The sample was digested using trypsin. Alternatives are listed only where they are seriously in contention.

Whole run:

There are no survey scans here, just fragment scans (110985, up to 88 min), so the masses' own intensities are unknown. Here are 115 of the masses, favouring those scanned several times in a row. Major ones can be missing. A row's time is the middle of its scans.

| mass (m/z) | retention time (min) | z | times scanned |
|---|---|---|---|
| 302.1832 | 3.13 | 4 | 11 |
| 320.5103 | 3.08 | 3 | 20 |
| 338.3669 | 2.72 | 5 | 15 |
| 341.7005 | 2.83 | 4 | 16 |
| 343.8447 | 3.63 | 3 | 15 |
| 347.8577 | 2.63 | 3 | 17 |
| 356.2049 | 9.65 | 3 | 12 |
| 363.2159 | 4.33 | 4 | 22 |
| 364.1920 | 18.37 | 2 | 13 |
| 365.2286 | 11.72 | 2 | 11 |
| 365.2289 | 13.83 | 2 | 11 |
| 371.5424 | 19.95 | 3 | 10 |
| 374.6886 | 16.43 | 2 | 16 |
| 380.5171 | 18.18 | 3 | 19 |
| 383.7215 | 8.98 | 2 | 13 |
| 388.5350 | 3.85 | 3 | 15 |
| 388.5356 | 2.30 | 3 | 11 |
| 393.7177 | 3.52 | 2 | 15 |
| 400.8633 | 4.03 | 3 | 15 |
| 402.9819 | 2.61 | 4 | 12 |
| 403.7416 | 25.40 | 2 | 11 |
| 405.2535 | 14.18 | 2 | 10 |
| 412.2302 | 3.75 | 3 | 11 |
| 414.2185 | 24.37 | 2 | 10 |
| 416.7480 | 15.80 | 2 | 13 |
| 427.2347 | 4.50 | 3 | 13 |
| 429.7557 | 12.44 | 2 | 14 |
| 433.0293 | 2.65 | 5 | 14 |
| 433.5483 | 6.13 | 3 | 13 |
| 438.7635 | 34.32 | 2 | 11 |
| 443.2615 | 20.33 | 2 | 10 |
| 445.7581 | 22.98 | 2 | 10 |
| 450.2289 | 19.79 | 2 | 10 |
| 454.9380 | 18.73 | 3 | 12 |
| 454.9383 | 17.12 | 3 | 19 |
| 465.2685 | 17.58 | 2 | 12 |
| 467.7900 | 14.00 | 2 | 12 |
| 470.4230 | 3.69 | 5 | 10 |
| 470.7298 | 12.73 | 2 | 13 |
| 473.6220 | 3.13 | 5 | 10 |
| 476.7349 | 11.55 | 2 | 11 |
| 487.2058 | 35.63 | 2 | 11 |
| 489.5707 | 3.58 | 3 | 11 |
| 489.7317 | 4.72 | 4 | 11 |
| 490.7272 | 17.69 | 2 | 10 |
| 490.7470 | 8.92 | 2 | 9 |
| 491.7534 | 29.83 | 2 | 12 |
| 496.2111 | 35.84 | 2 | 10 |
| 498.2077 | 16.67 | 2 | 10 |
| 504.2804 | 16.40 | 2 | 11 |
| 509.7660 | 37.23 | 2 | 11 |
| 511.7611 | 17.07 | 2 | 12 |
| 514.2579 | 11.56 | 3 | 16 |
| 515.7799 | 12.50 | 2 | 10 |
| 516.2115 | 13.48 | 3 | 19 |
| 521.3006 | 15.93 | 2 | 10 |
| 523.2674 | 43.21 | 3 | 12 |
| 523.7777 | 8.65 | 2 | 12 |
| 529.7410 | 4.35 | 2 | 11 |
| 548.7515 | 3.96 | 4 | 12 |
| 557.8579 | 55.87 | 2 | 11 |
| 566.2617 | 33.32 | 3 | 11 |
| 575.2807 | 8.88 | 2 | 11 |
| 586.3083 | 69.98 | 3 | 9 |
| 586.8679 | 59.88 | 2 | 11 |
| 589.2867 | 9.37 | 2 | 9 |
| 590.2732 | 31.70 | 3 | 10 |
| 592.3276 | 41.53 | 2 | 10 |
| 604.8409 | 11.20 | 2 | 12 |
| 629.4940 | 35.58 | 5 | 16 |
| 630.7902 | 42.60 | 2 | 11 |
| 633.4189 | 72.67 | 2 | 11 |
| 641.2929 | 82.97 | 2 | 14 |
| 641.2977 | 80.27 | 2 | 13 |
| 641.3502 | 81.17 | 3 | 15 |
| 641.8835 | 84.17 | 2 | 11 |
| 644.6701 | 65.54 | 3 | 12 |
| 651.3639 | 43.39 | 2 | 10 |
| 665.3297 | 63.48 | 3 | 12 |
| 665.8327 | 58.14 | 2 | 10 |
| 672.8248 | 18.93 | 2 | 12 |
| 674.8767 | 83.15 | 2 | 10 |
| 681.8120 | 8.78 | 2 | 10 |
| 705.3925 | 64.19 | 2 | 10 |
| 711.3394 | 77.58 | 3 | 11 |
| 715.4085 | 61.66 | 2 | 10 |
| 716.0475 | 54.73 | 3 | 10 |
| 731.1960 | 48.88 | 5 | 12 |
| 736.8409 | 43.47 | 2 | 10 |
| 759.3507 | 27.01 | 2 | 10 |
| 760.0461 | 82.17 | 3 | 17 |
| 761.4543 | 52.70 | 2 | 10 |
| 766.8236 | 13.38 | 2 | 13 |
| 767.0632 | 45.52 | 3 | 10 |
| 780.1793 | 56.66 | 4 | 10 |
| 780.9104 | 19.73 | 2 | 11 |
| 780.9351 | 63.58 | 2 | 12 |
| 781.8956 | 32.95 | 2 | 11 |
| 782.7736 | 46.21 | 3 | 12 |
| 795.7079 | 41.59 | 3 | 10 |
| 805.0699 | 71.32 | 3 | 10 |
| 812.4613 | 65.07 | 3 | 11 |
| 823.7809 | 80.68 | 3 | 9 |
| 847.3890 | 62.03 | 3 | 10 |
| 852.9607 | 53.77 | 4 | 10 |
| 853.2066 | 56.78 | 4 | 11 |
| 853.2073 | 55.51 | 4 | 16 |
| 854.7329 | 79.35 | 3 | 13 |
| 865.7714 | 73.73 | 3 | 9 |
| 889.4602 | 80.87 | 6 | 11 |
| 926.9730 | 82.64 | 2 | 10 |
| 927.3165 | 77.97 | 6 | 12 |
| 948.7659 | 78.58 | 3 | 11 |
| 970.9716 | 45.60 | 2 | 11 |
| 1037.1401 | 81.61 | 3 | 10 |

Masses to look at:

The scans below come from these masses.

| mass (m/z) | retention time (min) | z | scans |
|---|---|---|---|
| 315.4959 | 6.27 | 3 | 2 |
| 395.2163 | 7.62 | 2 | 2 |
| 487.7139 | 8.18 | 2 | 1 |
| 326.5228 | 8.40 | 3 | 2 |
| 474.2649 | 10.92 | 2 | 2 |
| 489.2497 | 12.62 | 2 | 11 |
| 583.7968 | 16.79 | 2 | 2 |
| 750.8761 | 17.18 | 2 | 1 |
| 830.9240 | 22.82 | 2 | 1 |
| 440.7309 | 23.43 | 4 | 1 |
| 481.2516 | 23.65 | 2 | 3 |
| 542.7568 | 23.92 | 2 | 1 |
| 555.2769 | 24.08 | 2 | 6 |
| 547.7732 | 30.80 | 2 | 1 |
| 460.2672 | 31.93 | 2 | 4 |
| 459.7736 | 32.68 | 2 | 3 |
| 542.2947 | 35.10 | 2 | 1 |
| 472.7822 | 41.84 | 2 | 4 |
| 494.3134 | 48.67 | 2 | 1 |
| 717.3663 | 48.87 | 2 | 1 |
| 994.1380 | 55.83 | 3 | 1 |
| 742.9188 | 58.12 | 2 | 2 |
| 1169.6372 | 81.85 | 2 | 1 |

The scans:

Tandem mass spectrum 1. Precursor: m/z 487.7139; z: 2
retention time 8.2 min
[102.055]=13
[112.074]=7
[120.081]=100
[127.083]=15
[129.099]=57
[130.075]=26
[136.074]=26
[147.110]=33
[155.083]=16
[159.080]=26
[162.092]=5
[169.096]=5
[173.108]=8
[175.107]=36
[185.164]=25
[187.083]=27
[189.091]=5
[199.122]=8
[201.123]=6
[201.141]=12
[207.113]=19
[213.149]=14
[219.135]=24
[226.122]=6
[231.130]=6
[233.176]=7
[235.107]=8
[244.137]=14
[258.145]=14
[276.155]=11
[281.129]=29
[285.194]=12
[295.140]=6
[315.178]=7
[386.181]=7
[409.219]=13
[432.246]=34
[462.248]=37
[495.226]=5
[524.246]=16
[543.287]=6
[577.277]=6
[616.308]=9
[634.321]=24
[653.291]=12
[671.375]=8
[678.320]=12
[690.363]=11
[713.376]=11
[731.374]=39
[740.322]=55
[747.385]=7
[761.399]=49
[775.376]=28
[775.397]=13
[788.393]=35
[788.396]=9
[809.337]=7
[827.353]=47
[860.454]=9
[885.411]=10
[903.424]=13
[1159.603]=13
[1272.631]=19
Possible sequences:
* FSSEDSFR, probability 0.90
Explained peaks: 120.081 = immonium F, 740.322 = y6, 827.353 = y7, 207.113 = a2, 524.246 = y4, 102.055 = immonium E, 409.219 = y3, 653.291 = y5, 235.107 = b2, 809.337 = y7-H2O

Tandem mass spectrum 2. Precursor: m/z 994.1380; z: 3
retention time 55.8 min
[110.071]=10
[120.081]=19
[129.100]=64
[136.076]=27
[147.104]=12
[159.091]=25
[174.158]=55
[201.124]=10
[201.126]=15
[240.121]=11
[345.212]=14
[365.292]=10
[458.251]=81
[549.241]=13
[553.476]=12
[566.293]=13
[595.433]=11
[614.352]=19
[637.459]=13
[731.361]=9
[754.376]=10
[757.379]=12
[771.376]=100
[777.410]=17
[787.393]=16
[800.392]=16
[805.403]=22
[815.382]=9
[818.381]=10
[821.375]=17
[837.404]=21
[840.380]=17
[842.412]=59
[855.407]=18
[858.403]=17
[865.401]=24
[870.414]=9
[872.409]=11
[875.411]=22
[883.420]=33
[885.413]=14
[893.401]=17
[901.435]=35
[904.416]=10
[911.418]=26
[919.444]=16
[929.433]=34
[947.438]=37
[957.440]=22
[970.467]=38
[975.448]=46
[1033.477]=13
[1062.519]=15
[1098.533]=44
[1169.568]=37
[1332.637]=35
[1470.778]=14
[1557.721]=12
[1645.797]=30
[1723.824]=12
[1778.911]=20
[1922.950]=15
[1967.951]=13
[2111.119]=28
Possible sequences:
* EKDVYGIAWASNWQYAQQAPTDPWR, probability 0.90
Explained peaks: 771.376 = y6, 458.251 = y3, 842.412 = y7, 1098.533 = y9, 970.467 = y8, 1169.568 = y10, 1332.637 = y11, 136.076 = immonium Y, 159.091 = immonium W, 805.403 = b7, 777.410 = a7, 787.393 = b7-H2O, 1062.519 = b9, 549.241 = internal WQYA, 872.409 = y14-NH3²⁺, 815.382 = y13-NH3²⁺

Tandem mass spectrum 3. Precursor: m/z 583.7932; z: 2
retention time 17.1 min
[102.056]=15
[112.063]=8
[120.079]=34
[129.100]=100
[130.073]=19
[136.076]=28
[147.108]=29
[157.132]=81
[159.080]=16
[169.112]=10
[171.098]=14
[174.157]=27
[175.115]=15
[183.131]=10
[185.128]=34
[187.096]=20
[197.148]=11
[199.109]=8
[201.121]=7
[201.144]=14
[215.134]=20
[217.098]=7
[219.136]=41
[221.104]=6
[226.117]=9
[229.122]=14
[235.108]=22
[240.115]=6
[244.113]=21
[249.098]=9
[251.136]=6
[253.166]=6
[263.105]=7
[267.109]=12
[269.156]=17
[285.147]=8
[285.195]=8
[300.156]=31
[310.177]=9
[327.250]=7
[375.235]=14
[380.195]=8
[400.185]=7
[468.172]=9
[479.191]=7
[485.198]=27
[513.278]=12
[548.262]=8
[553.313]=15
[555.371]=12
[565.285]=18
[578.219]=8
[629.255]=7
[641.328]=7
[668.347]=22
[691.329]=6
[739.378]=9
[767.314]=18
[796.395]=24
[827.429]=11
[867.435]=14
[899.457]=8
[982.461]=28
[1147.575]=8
Possible sequences:
* AIDAGADGVQIH, probability 0.99
Explained peaks: 157.132 = a2, 185.128 = b2, 300.156 = b3, 982.461 = y10, 796.395 = y8, 668.347 = y6, 269.156 = y2, 553.313 = y5, 867.435 = y9, 739.378 = y7, 380.195 = y3-NH3, 400.185 = internal DGVQ

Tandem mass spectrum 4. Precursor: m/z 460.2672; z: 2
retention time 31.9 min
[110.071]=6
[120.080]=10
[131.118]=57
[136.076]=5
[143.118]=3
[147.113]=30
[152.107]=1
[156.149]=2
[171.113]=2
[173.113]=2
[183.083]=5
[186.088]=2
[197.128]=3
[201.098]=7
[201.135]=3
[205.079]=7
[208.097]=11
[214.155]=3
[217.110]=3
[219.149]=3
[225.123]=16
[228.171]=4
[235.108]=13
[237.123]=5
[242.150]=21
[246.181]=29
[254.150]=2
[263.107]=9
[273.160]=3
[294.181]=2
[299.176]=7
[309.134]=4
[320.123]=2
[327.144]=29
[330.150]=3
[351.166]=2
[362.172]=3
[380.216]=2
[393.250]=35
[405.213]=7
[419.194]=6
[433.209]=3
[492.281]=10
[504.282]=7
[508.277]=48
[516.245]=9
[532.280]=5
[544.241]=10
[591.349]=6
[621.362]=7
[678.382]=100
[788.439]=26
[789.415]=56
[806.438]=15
Possible sequences:
* LQGLN(+0.98)FVK, probability 0.99
Explained peaks: 678.382 = y6, 789.415 = y7-NH3, 508.277 = y4, 393.250 = y3, 147.113 = y1, 246.181 = y2, 242.150 = b2, 225.123 = b2-NH3, 806.438 = y7, 120.080 = immonium F, 621.362 = y5, 228.171 = y2-H2O, 143.118 = internal GL-CO, 433.209 = internal GLN(+0.98)F, 214.155 = a2, 362.172 = internal N(+0.98)FV, 186.088 = internal QG, 171.113 = internal GL

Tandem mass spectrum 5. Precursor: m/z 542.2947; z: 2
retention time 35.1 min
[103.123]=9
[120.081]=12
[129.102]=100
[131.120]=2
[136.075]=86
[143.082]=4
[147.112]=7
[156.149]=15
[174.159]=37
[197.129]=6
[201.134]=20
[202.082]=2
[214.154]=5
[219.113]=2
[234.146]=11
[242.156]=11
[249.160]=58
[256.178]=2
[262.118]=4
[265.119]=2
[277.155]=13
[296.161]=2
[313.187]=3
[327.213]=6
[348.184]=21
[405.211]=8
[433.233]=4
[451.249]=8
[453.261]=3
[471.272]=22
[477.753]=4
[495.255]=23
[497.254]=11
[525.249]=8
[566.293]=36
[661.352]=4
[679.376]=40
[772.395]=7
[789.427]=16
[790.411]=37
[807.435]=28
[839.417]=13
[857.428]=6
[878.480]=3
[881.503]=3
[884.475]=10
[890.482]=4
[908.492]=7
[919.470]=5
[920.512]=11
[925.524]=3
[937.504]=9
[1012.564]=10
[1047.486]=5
Possible sequences:
* YLQLAFNSK, probability 0.99
Explained peaks: 129.102 = y1-H2O, 136.075 = immonium Y, 249.160 = a2, 679.376 = y6, 790.411 = y7-NH3, 566.293 = y5, 807.435 = y7, 495.255 = y4, 348.184 = y3, 789.427 = y7-H2O, 277.155 = b2, 120.081 = immonium F, 920.512 = y8, 234.146 = y2, 405.211 = b3, 147.112 = y1, 919.470 = b8-H2O, 262.118 = internal FN, 313.187 = internal QLA, 202.082 = internal NS, 219.113 = internal AF

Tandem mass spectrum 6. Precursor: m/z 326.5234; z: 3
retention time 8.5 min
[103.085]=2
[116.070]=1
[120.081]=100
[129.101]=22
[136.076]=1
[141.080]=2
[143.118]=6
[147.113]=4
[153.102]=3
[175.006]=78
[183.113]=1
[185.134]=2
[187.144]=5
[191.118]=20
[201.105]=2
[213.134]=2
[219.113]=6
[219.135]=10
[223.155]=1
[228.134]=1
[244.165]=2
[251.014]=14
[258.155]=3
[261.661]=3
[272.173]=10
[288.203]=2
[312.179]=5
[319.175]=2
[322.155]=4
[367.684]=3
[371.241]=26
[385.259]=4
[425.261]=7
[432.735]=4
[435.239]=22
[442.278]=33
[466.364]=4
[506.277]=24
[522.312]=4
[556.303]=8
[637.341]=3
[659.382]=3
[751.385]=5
Possible sequences:
* LLNDHIPR, probability 0.90
Explained peaks: 272.173 = y2, 751.385 = y6, 522.312 = y4, 432.735 = y7²⁺, 385.259 = y3, 261.661 = y4²⁺, 637.341 = y5, 367.684 = y6-NH3²⁺, 319.175 = y5²⁺

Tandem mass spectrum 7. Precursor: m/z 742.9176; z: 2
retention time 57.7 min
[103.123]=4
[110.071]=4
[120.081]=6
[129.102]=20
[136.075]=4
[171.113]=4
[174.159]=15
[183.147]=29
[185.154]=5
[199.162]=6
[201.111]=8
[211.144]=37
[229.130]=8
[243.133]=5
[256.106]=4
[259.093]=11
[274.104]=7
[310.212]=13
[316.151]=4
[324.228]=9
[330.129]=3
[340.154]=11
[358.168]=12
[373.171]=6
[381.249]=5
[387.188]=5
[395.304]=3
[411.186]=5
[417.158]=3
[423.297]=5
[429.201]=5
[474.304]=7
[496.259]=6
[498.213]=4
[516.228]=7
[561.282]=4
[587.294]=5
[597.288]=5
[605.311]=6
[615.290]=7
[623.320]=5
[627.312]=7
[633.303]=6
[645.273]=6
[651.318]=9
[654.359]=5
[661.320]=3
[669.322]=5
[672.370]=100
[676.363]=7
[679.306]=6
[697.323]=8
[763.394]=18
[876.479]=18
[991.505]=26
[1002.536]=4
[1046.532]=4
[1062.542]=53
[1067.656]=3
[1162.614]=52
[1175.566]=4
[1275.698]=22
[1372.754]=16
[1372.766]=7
Possible sequences:
* IPIVADLSSDVLSR, probability 0.99
Explained peaks: 1062.542 = y10, 211.144 = b2, 183.147 = a2, 991.505 = y9, 763.394 = y7, 876.479 = y8, 310.212 = internal PIV, 324.228 = b3, 474.304 = y4, 676.363 = y6, 496.259 = y9²⁺, 423.297 = b4, 387.188 = internal ADLS, 381.249 = internal PIVA, 316.151 = internal DLS, 395.304 = a4

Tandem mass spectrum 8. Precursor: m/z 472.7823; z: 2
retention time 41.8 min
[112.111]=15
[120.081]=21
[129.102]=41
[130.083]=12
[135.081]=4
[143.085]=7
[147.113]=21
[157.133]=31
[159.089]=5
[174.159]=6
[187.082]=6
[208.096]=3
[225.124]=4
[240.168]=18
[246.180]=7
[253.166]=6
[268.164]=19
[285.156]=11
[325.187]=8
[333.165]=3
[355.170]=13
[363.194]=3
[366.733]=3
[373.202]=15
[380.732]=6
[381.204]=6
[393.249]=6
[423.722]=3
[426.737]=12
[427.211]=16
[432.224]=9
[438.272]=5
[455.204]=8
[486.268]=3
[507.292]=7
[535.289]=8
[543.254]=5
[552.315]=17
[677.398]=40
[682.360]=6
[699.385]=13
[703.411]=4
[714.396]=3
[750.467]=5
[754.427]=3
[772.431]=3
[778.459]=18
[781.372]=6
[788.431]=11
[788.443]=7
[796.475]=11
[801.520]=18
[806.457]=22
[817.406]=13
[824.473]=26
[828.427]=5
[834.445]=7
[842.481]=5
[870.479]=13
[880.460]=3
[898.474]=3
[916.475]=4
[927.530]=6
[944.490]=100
Relative to scan 4, the neutral mass is about 25.03 Da heavier. The peaks in common include scan 4's y1, y2 and y3.
Possible sequences:
* (+26.02)-LQGLNFVK, probability 0.90
Explained peaks: 129.102 = y1-H2O, 677.398 = y6, 147.113 = y1, 120.081 = immonium F, 268.164 = b2, 240.168 = a2, 552.315 = b5, 112.111 = a1, 699.385 = b6, 285.156 = internal GLN, 788.431 = y7-NH3, 432.224 = internal GLNF, 535.289 = b5-NH3, 325.187 = b3, 507.292 = y4, 246.180 = y2, 393.249 = y3, 682.360 = b6-NH3, 438.272 = b4

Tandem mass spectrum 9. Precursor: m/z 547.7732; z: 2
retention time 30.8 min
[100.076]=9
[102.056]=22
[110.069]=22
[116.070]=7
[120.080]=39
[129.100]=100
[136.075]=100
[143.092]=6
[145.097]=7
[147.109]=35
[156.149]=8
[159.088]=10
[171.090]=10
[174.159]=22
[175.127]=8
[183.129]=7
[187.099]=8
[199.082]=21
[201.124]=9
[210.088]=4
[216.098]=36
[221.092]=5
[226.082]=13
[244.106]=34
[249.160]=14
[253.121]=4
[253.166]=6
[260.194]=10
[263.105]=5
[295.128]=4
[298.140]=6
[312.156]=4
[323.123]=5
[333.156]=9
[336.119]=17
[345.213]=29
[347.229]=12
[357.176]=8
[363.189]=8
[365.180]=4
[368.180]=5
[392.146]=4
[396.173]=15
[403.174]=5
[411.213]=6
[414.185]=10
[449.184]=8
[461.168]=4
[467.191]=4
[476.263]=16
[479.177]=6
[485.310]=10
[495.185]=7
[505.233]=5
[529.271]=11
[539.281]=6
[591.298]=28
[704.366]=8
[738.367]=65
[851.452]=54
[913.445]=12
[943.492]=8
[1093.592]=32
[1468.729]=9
Possible sequences:
* NELFDESLK, probability 0.99
Explained peaks: 738.367 = y6, 851.452 = y7, 120.080 = immonium F, 216.098 = a2, 591.298 = y5, 102.056 = immonium E, 226.082 = b2-H2O, 347.229 = y3, 260.194 = y2, 357.176 = b3, 479.177 = internal FDES, 392.146 = internal FDE

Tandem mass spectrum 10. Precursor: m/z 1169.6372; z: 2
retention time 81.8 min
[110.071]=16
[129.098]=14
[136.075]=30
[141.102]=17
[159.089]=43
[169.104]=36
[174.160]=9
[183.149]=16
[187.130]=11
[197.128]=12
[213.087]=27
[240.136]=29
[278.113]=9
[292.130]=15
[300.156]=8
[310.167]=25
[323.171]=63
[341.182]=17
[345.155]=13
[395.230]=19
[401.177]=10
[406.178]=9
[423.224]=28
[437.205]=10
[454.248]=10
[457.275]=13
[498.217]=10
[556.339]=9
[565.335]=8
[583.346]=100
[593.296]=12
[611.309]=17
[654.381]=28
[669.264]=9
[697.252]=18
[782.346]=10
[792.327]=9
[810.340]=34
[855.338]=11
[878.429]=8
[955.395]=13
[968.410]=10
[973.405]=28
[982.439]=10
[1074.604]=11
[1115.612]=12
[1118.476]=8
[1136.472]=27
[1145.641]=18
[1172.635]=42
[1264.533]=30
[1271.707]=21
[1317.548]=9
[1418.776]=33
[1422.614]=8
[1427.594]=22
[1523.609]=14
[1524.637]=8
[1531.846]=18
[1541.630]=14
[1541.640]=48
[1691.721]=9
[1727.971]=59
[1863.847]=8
Possible sequences:
* TSPDPIPVIFVGGGSFIAPPELK, probability 0.90
Explained peaks: 583.346 = y5, 1727.971 = y17, 1172.635 = y12, 1418.776 = y14, 423.224 = internal PDPI, 654.381 = y6, 1271.707 = y13, 1531.846 = y15, 611.309 = b6, 292.130 = internal GSF, 1115.612 = y11, 593.296 = b6-H2O, 498.217 = b5, 565.335 = y5-H2O

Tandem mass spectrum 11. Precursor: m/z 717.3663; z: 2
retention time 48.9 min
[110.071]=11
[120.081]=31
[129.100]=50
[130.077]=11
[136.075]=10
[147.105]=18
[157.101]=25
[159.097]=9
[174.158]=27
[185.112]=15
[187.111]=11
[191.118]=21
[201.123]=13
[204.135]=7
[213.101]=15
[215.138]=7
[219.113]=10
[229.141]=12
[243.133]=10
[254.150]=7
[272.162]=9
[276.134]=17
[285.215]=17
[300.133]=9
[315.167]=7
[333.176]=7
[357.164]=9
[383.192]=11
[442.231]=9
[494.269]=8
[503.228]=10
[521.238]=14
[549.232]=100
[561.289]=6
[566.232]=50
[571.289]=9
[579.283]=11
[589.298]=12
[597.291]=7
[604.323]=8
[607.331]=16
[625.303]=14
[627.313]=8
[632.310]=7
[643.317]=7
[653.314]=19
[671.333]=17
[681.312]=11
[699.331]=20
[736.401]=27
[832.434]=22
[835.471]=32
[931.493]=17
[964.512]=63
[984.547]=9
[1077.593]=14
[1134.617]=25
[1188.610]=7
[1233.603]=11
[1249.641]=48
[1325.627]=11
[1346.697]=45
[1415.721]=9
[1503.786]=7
Possible sequences:
* SPN(+0.98)GIEVEIFTAR, probability 0.99
Explained peaks: 964.512 = y8, 1249.641 = y11, 1346.697 = y12, 835.471 = y7, 120.081 = immonium F, 736.401 = y6, 1134.617 = y10, 1077.593 = y9, 383.192 = internal PN(+0.98)GI, 681.312 = b7-NH3, 494.269 = y4

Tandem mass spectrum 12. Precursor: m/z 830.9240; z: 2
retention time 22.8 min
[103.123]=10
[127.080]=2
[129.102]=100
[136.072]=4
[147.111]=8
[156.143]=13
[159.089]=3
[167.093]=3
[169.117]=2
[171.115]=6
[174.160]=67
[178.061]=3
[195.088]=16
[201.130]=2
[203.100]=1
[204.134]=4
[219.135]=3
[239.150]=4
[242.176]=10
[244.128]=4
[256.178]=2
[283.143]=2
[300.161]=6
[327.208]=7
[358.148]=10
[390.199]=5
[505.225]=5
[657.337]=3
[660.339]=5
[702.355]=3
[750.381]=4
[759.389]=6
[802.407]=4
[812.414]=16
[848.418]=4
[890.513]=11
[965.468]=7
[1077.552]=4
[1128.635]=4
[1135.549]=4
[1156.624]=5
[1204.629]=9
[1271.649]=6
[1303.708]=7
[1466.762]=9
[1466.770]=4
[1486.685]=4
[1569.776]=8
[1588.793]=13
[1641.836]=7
Possible sequences:
* GHYVSLRPFVN(+0.98)GEGK, probability 0.99
Explained peaks: 129.102 = y1-H2O, 195.088 = b2, 358.148 = b3, 1466.762 = y13, 1204.629 = y11, 147.111 = y1, 1303.708 = y12, 1271.649 = b11, 505.225 = y5, 390.199 = y4, 1156.624 = b10, 204.134 = y2, 848.418 = y8, 1128.635 = a10, 802.407 = y14²⁺, 167.093 = a2, 657.337 = b6

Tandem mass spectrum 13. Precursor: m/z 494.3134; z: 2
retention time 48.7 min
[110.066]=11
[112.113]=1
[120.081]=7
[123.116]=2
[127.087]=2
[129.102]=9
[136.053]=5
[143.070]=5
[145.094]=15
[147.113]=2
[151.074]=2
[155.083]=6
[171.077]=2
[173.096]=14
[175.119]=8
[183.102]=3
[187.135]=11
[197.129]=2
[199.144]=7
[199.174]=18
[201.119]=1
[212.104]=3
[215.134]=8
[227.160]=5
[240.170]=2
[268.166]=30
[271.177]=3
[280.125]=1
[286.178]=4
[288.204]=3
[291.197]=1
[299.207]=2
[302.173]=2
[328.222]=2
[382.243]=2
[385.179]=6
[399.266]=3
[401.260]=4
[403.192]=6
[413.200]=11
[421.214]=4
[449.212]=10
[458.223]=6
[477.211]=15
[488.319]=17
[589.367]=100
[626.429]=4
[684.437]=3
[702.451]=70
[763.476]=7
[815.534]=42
Possible sequences:
* ATLITSILR, probability 0.99
Explained peaks: 589.367 = y5, 702.451 = y6, 815.534 = y7, 268.166 = b3-H2O, 488.319 = y4, 145.094 = a2, 173.096 = b2, 175.119 = y1, 155.083 = b2-H2O, 286.178 = b3, 684.437 = y6-H2O, 288.204 = y2, 271.177 = y2-NH3, 399.266 = b4, 328.222 = internal TLI, 302.173 = internal ITS

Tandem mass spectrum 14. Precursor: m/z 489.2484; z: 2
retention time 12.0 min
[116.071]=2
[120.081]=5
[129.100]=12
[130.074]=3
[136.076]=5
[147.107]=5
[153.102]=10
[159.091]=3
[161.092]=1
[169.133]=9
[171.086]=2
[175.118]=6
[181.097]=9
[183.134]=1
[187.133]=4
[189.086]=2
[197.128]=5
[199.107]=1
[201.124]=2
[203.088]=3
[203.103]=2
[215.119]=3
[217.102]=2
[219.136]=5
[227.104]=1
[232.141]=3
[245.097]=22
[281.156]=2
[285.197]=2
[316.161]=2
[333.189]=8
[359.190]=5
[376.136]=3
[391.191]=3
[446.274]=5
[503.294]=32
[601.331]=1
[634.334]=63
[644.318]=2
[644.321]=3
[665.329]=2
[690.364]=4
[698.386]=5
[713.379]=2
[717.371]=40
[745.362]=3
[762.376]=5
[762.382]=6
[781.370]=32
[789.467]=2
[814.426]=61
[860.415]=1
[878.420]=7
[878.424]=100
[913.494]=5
Possible sequences:
* VPM(+15.99)MGITGR, probability 0.98
Explained peaks: 878.424 = y8, 634.334 = y6, 814.426 = y8-CH4SO, 717.371 = y7-CH4SO, 781.370 = y7, 503.294 = y5, 245.097 = internal PM(+15.99), 169.133 = a2, 333.189 = y3, 175.118 = y1, 359.190 = y7-CH4SO²⁺, 197.128 = b2, 446.274 = y4, 376.136 = internal PM(+15.99)M, 391.191 = y7²⁺, 232.141 = y2, 316.161 = y3-NH3, 217.102 = internal PM(+15.99)-CO, 860.415 = y8-H2O

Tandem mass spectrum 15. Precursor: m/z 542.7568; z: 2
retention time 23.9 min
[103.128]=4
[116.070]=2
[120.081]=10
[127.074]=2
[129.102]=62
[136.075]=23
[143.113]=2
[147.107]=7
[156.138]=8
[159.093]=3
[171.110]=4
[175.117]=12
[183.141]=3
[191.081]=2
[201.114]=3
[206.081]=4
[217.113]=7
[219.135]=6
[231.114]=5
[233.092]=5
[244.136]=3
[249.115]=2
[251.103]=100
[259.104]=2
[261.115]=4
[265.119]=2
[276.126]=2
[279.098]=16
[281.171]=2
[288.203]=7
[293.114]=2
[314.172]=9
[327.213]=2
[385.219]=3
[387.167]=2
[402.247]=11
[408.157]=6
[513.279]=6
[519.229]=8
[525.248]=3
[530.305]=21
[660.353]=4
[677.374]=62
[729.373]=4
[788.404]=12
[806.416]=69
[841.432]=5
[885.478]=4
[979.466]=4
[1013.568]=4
Possible sequences:
* DYEFQNIR, probability 0.80
* DYEFQNLR, probability 0.20
These differ only by I and L, which have the same mass.
Explained peaks for the first candidate: 251.103 = a2, 806.416 = y6, 677.374 = y5, 136.075 = immonium Y, 530.305 = y4, 279.098 = b2, 175.117 = y1, 788.404 = y6-H2O, 402.247 = y3, 120.081 = immonium F, 288.203 = y2, 513.279 = y4-NH3, 660.353 = y5-NH3, 385.219 = y3-NH3, 265.119 = internal YE-CO, 293.114 = internal YE

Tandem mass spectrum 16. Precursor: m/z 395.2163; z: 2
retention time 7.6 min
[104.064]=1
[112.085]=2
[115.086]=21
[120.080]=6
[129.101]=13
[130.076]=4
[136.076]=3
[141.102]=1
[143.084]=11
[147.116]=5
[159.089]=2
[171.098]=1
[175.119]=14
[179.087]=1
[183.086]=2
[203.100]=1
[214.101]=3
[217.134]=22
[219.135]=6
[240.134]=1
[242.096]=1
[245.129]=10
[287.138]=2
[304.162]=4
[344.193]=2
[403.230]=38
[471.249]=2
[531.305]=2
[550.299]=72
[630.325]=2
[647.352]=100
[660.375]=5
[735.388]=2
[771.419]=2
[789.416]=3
Possible sequences:
* AAPFVER, probability 0.98
Explained peaks: 647.352 = y5, 550.299 = y4, 403.230 = y3, 217.134 = internal PF-CO, 115.086 = a2, 175.119 = y1, 143.084 = b2, 245.129 = internal PF, 120.080 = immonium F, 304.162 = y2, 630.325 = y5-NH3, 287.138 = y2-NH3, 240.134 = b3

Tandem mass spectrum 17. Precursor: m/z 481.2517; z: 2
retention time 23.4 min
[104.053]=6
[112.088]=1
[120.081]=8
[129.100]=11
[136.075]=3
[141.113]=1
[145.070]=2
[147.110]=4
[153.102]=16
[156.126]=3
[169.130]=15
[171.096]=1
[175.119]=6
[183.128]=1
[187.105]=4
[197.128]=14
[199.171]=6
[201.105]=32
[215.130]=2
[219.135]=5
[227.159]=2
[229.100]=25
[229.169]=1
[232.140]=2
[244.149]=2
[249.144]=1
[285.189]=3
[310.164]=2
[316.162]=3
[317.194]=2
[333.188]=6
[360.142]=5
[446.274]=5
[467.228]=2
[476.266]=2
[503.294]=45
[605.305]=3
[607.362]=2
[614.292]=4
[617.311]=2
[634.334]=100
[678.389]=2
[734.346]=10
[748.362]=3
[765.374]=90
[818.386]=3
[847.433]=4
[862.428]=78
Against scan 14, this peptide measures about 15.99 Da lighter. The peaks in common include that scan's b2, y1, y2, y3, y4, y5 and y6. Shifted by that mass: scan 14's y7 to 765.374, y8 to 862.428.
Possible sequences:
* VPMMGITGR, probability 0.99
Explained peaks: 634.334 = y6, 765.374 = y7, 862.428 = y8, 503.294 = y5, 201.105 = internal PM-CO, 229.100 = internal PM, 197.128 = b2, 104.053 = immonium M, 333.188 = y3, 175.119 = y1, 360.142 = internal PMM, 446.274 = y4, 316.162 = y3-NH3, 232.140 = y2, 617.311 = y6-NH3, 112.088 = immonium R-NH3

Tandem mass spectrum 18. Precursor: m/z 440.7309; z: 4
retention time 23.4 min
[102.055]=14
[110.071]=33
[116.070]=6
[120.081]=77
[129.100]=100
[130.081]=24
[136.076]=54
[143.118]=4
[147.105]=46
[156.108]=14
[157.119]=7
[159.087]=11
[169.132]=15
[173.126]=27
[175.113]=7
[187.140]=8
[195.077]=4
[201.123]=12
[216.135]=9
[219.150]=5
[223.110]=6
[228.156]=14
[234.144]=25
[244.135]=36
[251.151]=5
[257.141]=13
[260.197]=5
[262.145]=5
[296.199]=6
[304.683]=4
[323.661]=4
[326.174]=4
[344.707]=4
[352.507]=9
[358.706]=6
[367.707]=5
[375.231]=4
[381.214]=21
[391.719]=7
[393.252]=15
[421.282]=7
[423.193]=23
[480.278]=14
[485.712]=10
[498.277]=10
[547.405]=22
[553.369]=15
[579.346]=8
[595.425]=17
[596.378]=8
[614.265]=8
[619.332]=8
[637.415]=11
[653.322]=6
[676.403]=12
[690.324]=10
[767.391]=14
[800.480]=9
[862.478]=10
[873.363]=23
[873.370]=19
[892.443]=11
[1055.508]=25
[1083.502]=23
Possible sequences:
* YSAHNYHPLPVVFSK with an M+1 precursor, probability 0.99
Explained peaks: 120.081 = immonium F, 136.076 = immonium Y, 110.071 = immonium H, 1055.508 = a9, 234.144 = y2, 1083.502 = b9, 873.363 = b7, 381.214 = y3, 480.278 = y4, 676.403 = y6, 485.712 = b8²⁺, 216.135 = y2-H2O, 579.346 = y5, 296.199 = internal PVV, 223.110 = a2

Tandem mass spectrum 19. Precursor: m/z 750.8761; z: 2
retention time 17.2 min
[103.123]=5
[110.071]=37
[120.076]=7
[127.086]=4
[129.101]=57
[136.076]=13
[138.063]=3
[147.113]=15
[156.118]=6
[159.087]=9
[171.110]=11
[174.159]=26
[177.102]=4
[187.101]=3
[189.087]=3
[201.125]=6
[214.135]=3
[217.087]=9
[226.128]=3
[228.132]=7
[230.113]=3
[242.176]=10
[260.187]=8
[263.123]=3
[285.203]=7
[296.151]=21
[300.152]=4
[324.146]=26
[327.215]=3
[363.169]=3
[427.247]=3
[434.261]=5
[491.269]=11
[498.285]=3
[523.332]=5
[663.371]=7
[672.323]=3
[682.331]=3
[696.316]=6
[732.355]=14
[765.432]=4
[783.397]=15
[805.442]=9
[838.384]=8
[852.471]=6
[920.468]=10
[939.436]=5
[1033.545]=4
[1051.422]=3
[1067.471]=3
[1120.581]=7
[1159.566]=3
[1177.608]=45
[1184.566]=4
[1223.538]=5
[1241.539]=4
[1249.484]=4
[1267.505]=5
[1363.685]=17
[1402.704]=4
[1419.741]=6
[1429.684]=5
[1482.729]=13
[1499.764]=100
Possible sequences:
* HWGSLDAATQSSIK, probability 0.90
* HWGSLDAATQTSVK, probability 0.05
More than one sequence is compatible with the scan.
Explained peaks for the first candidate: 129.101 = y1-H2O, 1177.608 = y12, 110.071 = immonium H, 324.146 = b2, 296.151 = a2, 1363.685 = y13, 147.113 = y1, 920.468 = y9, 805.442 = y8, 838.384 = b8, 663.371 = y6, 1120.581 = y11, 696.316 = b6, 939.436 = b9, 1223.538 = b12-H2O, 434.261 = y4, 1033.545 = y10

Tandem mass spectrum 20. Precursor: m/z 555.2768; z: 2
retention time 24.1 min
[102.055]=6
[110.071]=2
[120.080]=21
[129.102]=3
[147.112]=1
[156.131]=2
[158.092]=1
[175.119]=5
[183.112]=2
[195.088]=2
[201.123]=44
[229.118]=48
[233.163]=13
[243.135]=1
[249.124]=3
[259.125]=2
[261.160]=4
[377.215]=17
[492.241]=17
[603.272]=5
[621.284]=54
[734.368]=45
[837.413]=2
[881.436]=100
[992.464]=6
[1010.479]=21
Possible sequences:
* VEFLEDTTR, probability 0.99
Explained peaks: 881.436 = y7, 621.284 = y5, 229.118 = b2, 734.368 = y6, 201.123 = a2, 120.080 = immonium F, 1010.479 = y8, 492.241 = y4, 377.215 = y3, 233.163 = internal FL-CO, 992.464 = y8-H2O, 102.055 = immonium E, 603.272 = y5-H2O, 175.119 = y1, 261.160 = internal FL, 243.135 = internal LE, 158.092 = y1-NH3

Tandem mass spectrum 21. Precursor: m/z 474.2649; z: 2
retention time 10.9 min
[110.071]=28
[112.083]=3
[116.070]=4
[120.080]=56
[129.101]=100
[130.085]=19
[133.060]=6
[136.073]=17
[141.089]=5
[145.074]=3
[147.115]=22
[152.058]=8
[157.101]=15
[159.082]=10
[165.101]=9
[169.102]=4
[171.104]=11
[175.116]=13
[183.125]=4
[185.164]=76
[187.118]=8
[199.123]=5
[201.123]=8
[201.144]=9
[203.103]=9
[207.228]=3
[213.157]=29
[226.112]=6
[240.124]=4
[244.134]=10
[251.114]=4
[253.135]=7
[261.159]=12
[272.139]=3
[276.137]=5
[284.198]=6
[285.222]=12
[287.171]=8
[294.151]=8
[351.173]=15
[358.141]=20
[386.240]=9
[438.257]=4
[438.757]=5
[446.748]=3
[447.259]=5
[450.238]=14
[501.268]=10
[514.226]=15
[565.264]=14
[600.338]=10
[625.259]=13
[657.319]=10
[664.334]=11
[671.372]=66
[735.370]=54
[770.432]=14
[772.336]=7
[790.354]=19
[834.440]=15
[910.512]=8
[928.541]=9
Possible sequences:
* IVAVDVGM(+15.99)K, probability 0.99
Explained peaks: 129.101 = y1-H2O, 185.164 = a2, 671.372 = y7-CH4SO, 735.370 = y7, 213.157 = b2, 147.115 = y1, 130.085 = y1-NH3, 351.173 = y3, 834.440 = y8, 565.264 = y5, 450.238 = y4, 664.334 = y6, 501.268 = y5-CH4SO, 600.338 = y6-CH4SO, 386.240 = y4-CH4SO, 294.151 = y2, 287.171 = y3-CH4SO, 284.198 = b3, 276.137 = y2-H2O

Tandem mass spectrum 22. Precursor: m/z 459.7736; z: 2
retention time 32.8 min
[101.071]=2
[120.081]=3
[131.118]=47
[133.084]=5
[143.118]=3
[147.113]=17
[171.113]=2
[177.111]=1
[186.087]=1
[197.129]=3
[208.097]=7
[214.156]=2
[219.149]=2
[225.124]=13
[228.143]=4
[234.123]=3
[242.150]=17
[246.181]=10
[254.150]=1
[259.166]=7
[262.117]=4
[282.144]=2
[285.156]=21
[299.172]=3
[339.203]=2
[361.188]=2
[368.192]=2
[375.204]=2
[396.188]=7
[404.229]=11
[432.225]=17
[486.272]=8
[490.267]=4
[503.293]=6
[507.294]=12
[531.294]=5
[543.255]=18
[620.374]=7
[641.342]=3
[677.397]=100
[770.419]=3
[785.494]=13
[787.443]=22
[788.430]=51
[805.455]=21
Against scan 4, this peptide measures about 0.99 Da lighter. The peaks in common include that scan's b2, y1 and y2. Moved by the same mass: that scan's y4 to 507.294, y5 to 620.374, y6 to 677.397, y7 to 805.455.
Possible sequences:
* LQGLNFVK, probability 0.99
Explained peaks: 677.397 = y6, 788.430 = y7-NH3, 285.156 = internal GLN, 805.455 = y7, 432.225 = internal GLNF, 147.113 = y1, 242.150 = b2, 225.124 = b2-NH3, 507.294 = y4, 246.181 = y2, 620.374 = y5, 262.117 = internal NF, 490.267 = y4-NH3, 234.123 = internal NF-CO, 299.172 = b3, 120.081 = immonium F, 143.118 = internal GL-CO, 361.188 = internal NFV, 375.204 = internal LNF, 282.144 = b3-NH3, 214.156 = a2, 339.203 = y6²⁺, 101.071 = immonium Q, 171.113 = internal GL, 186.087 = internal QG, 254.150 = y4²⁺

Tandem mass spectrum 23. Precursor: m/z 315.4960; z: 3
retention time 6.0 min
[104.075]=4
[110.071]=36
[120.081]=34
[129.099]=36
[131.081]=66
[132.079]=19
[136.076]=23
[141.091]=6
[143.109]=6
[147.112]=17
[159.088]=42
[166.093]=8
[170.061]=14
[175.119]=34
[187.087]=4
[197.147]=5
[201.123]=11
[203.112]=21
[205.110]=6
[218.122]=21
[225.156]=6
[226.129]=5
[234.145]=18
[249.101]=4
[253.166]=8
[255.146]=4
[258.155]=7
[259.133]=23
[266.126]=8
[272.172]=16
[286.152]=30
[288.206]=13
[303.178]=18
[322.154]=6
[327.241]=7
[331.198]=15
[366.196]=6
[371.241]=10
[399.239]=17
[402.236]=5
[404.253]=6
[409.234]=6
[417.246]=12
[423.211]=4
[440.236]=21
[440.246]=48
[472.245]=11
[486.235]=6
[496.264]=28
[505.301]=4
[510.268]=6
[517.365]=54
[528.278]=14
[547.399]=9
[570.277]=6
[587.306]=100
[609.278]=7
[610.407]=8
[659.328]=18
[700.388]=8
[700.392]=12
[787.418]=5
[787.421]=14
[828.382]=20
Possible sequences:
* VWYSHPR, probability 0.99
Explained peaks: 110.071 = immonium H, 175.119 = y1, 286.152 = b2, 496.264 = y4, 136.076 = immonium Y, 828.382 = y6-NH3, 659.328 = y5, 272.172 = y2, 166.093 = y4³⁺, 409.234 = y3, 322.154 = internal SHP, 255.146 = y2-NH3, 423.211 = y6²⁺

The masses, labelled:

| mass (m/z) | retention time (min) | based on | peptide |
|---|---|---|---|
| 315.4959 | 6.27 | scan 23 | VWYSHPR |
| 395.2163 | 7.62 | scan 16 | AAPFVER |
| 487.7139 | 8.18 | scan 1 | FSSEDSFR |
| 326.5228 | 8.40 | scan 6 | LLNDHIPR |
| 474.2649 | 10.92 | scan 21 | IVAVDVGM(+15.99)K |
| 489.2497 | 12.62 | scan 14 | VPM(+15.99)MGITGR |
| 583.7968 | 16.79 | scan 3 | AIDAGADGVQIH |
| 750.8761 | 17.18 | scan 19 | HWGSLDAATQSSIK |
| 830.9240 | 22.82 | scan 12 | GHYVSLRPFVN(+0.98)GEGK |
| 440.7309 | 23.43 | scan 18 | YSAHNYHPLPVVFSK with an M+1 precursor |
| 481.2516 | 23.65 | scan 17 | VPMMGITGR |
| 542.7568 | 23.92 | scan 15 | DYEFQNIR (I or L uncertain) |
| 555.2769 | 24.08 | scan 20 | VEFLEDTTR |
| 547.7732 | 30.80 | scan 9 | NELFDESLK |
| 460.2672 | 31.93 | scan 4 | LQGLN(+0.98)FVK |
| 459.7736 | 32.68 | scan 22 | LQGLNFVK |
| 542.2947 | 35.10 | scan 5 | YLQLAFNSK |
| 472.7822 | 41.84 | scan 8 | (+26.02)-LQGLNFVK |
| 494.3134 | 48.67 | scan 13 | ATLITSILR |
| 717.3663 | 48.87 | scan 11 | SPN(+0.98)GIEVEIFTAR |
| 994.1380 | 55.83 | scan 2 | EKDVYGIAWASNWQYAQQAPTDPWR |
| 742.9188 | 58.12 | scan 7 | IPIVADLSSDVLSR |
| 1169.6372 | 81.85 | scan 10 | TSPDPIPVIFVGGGSFIAPPELK |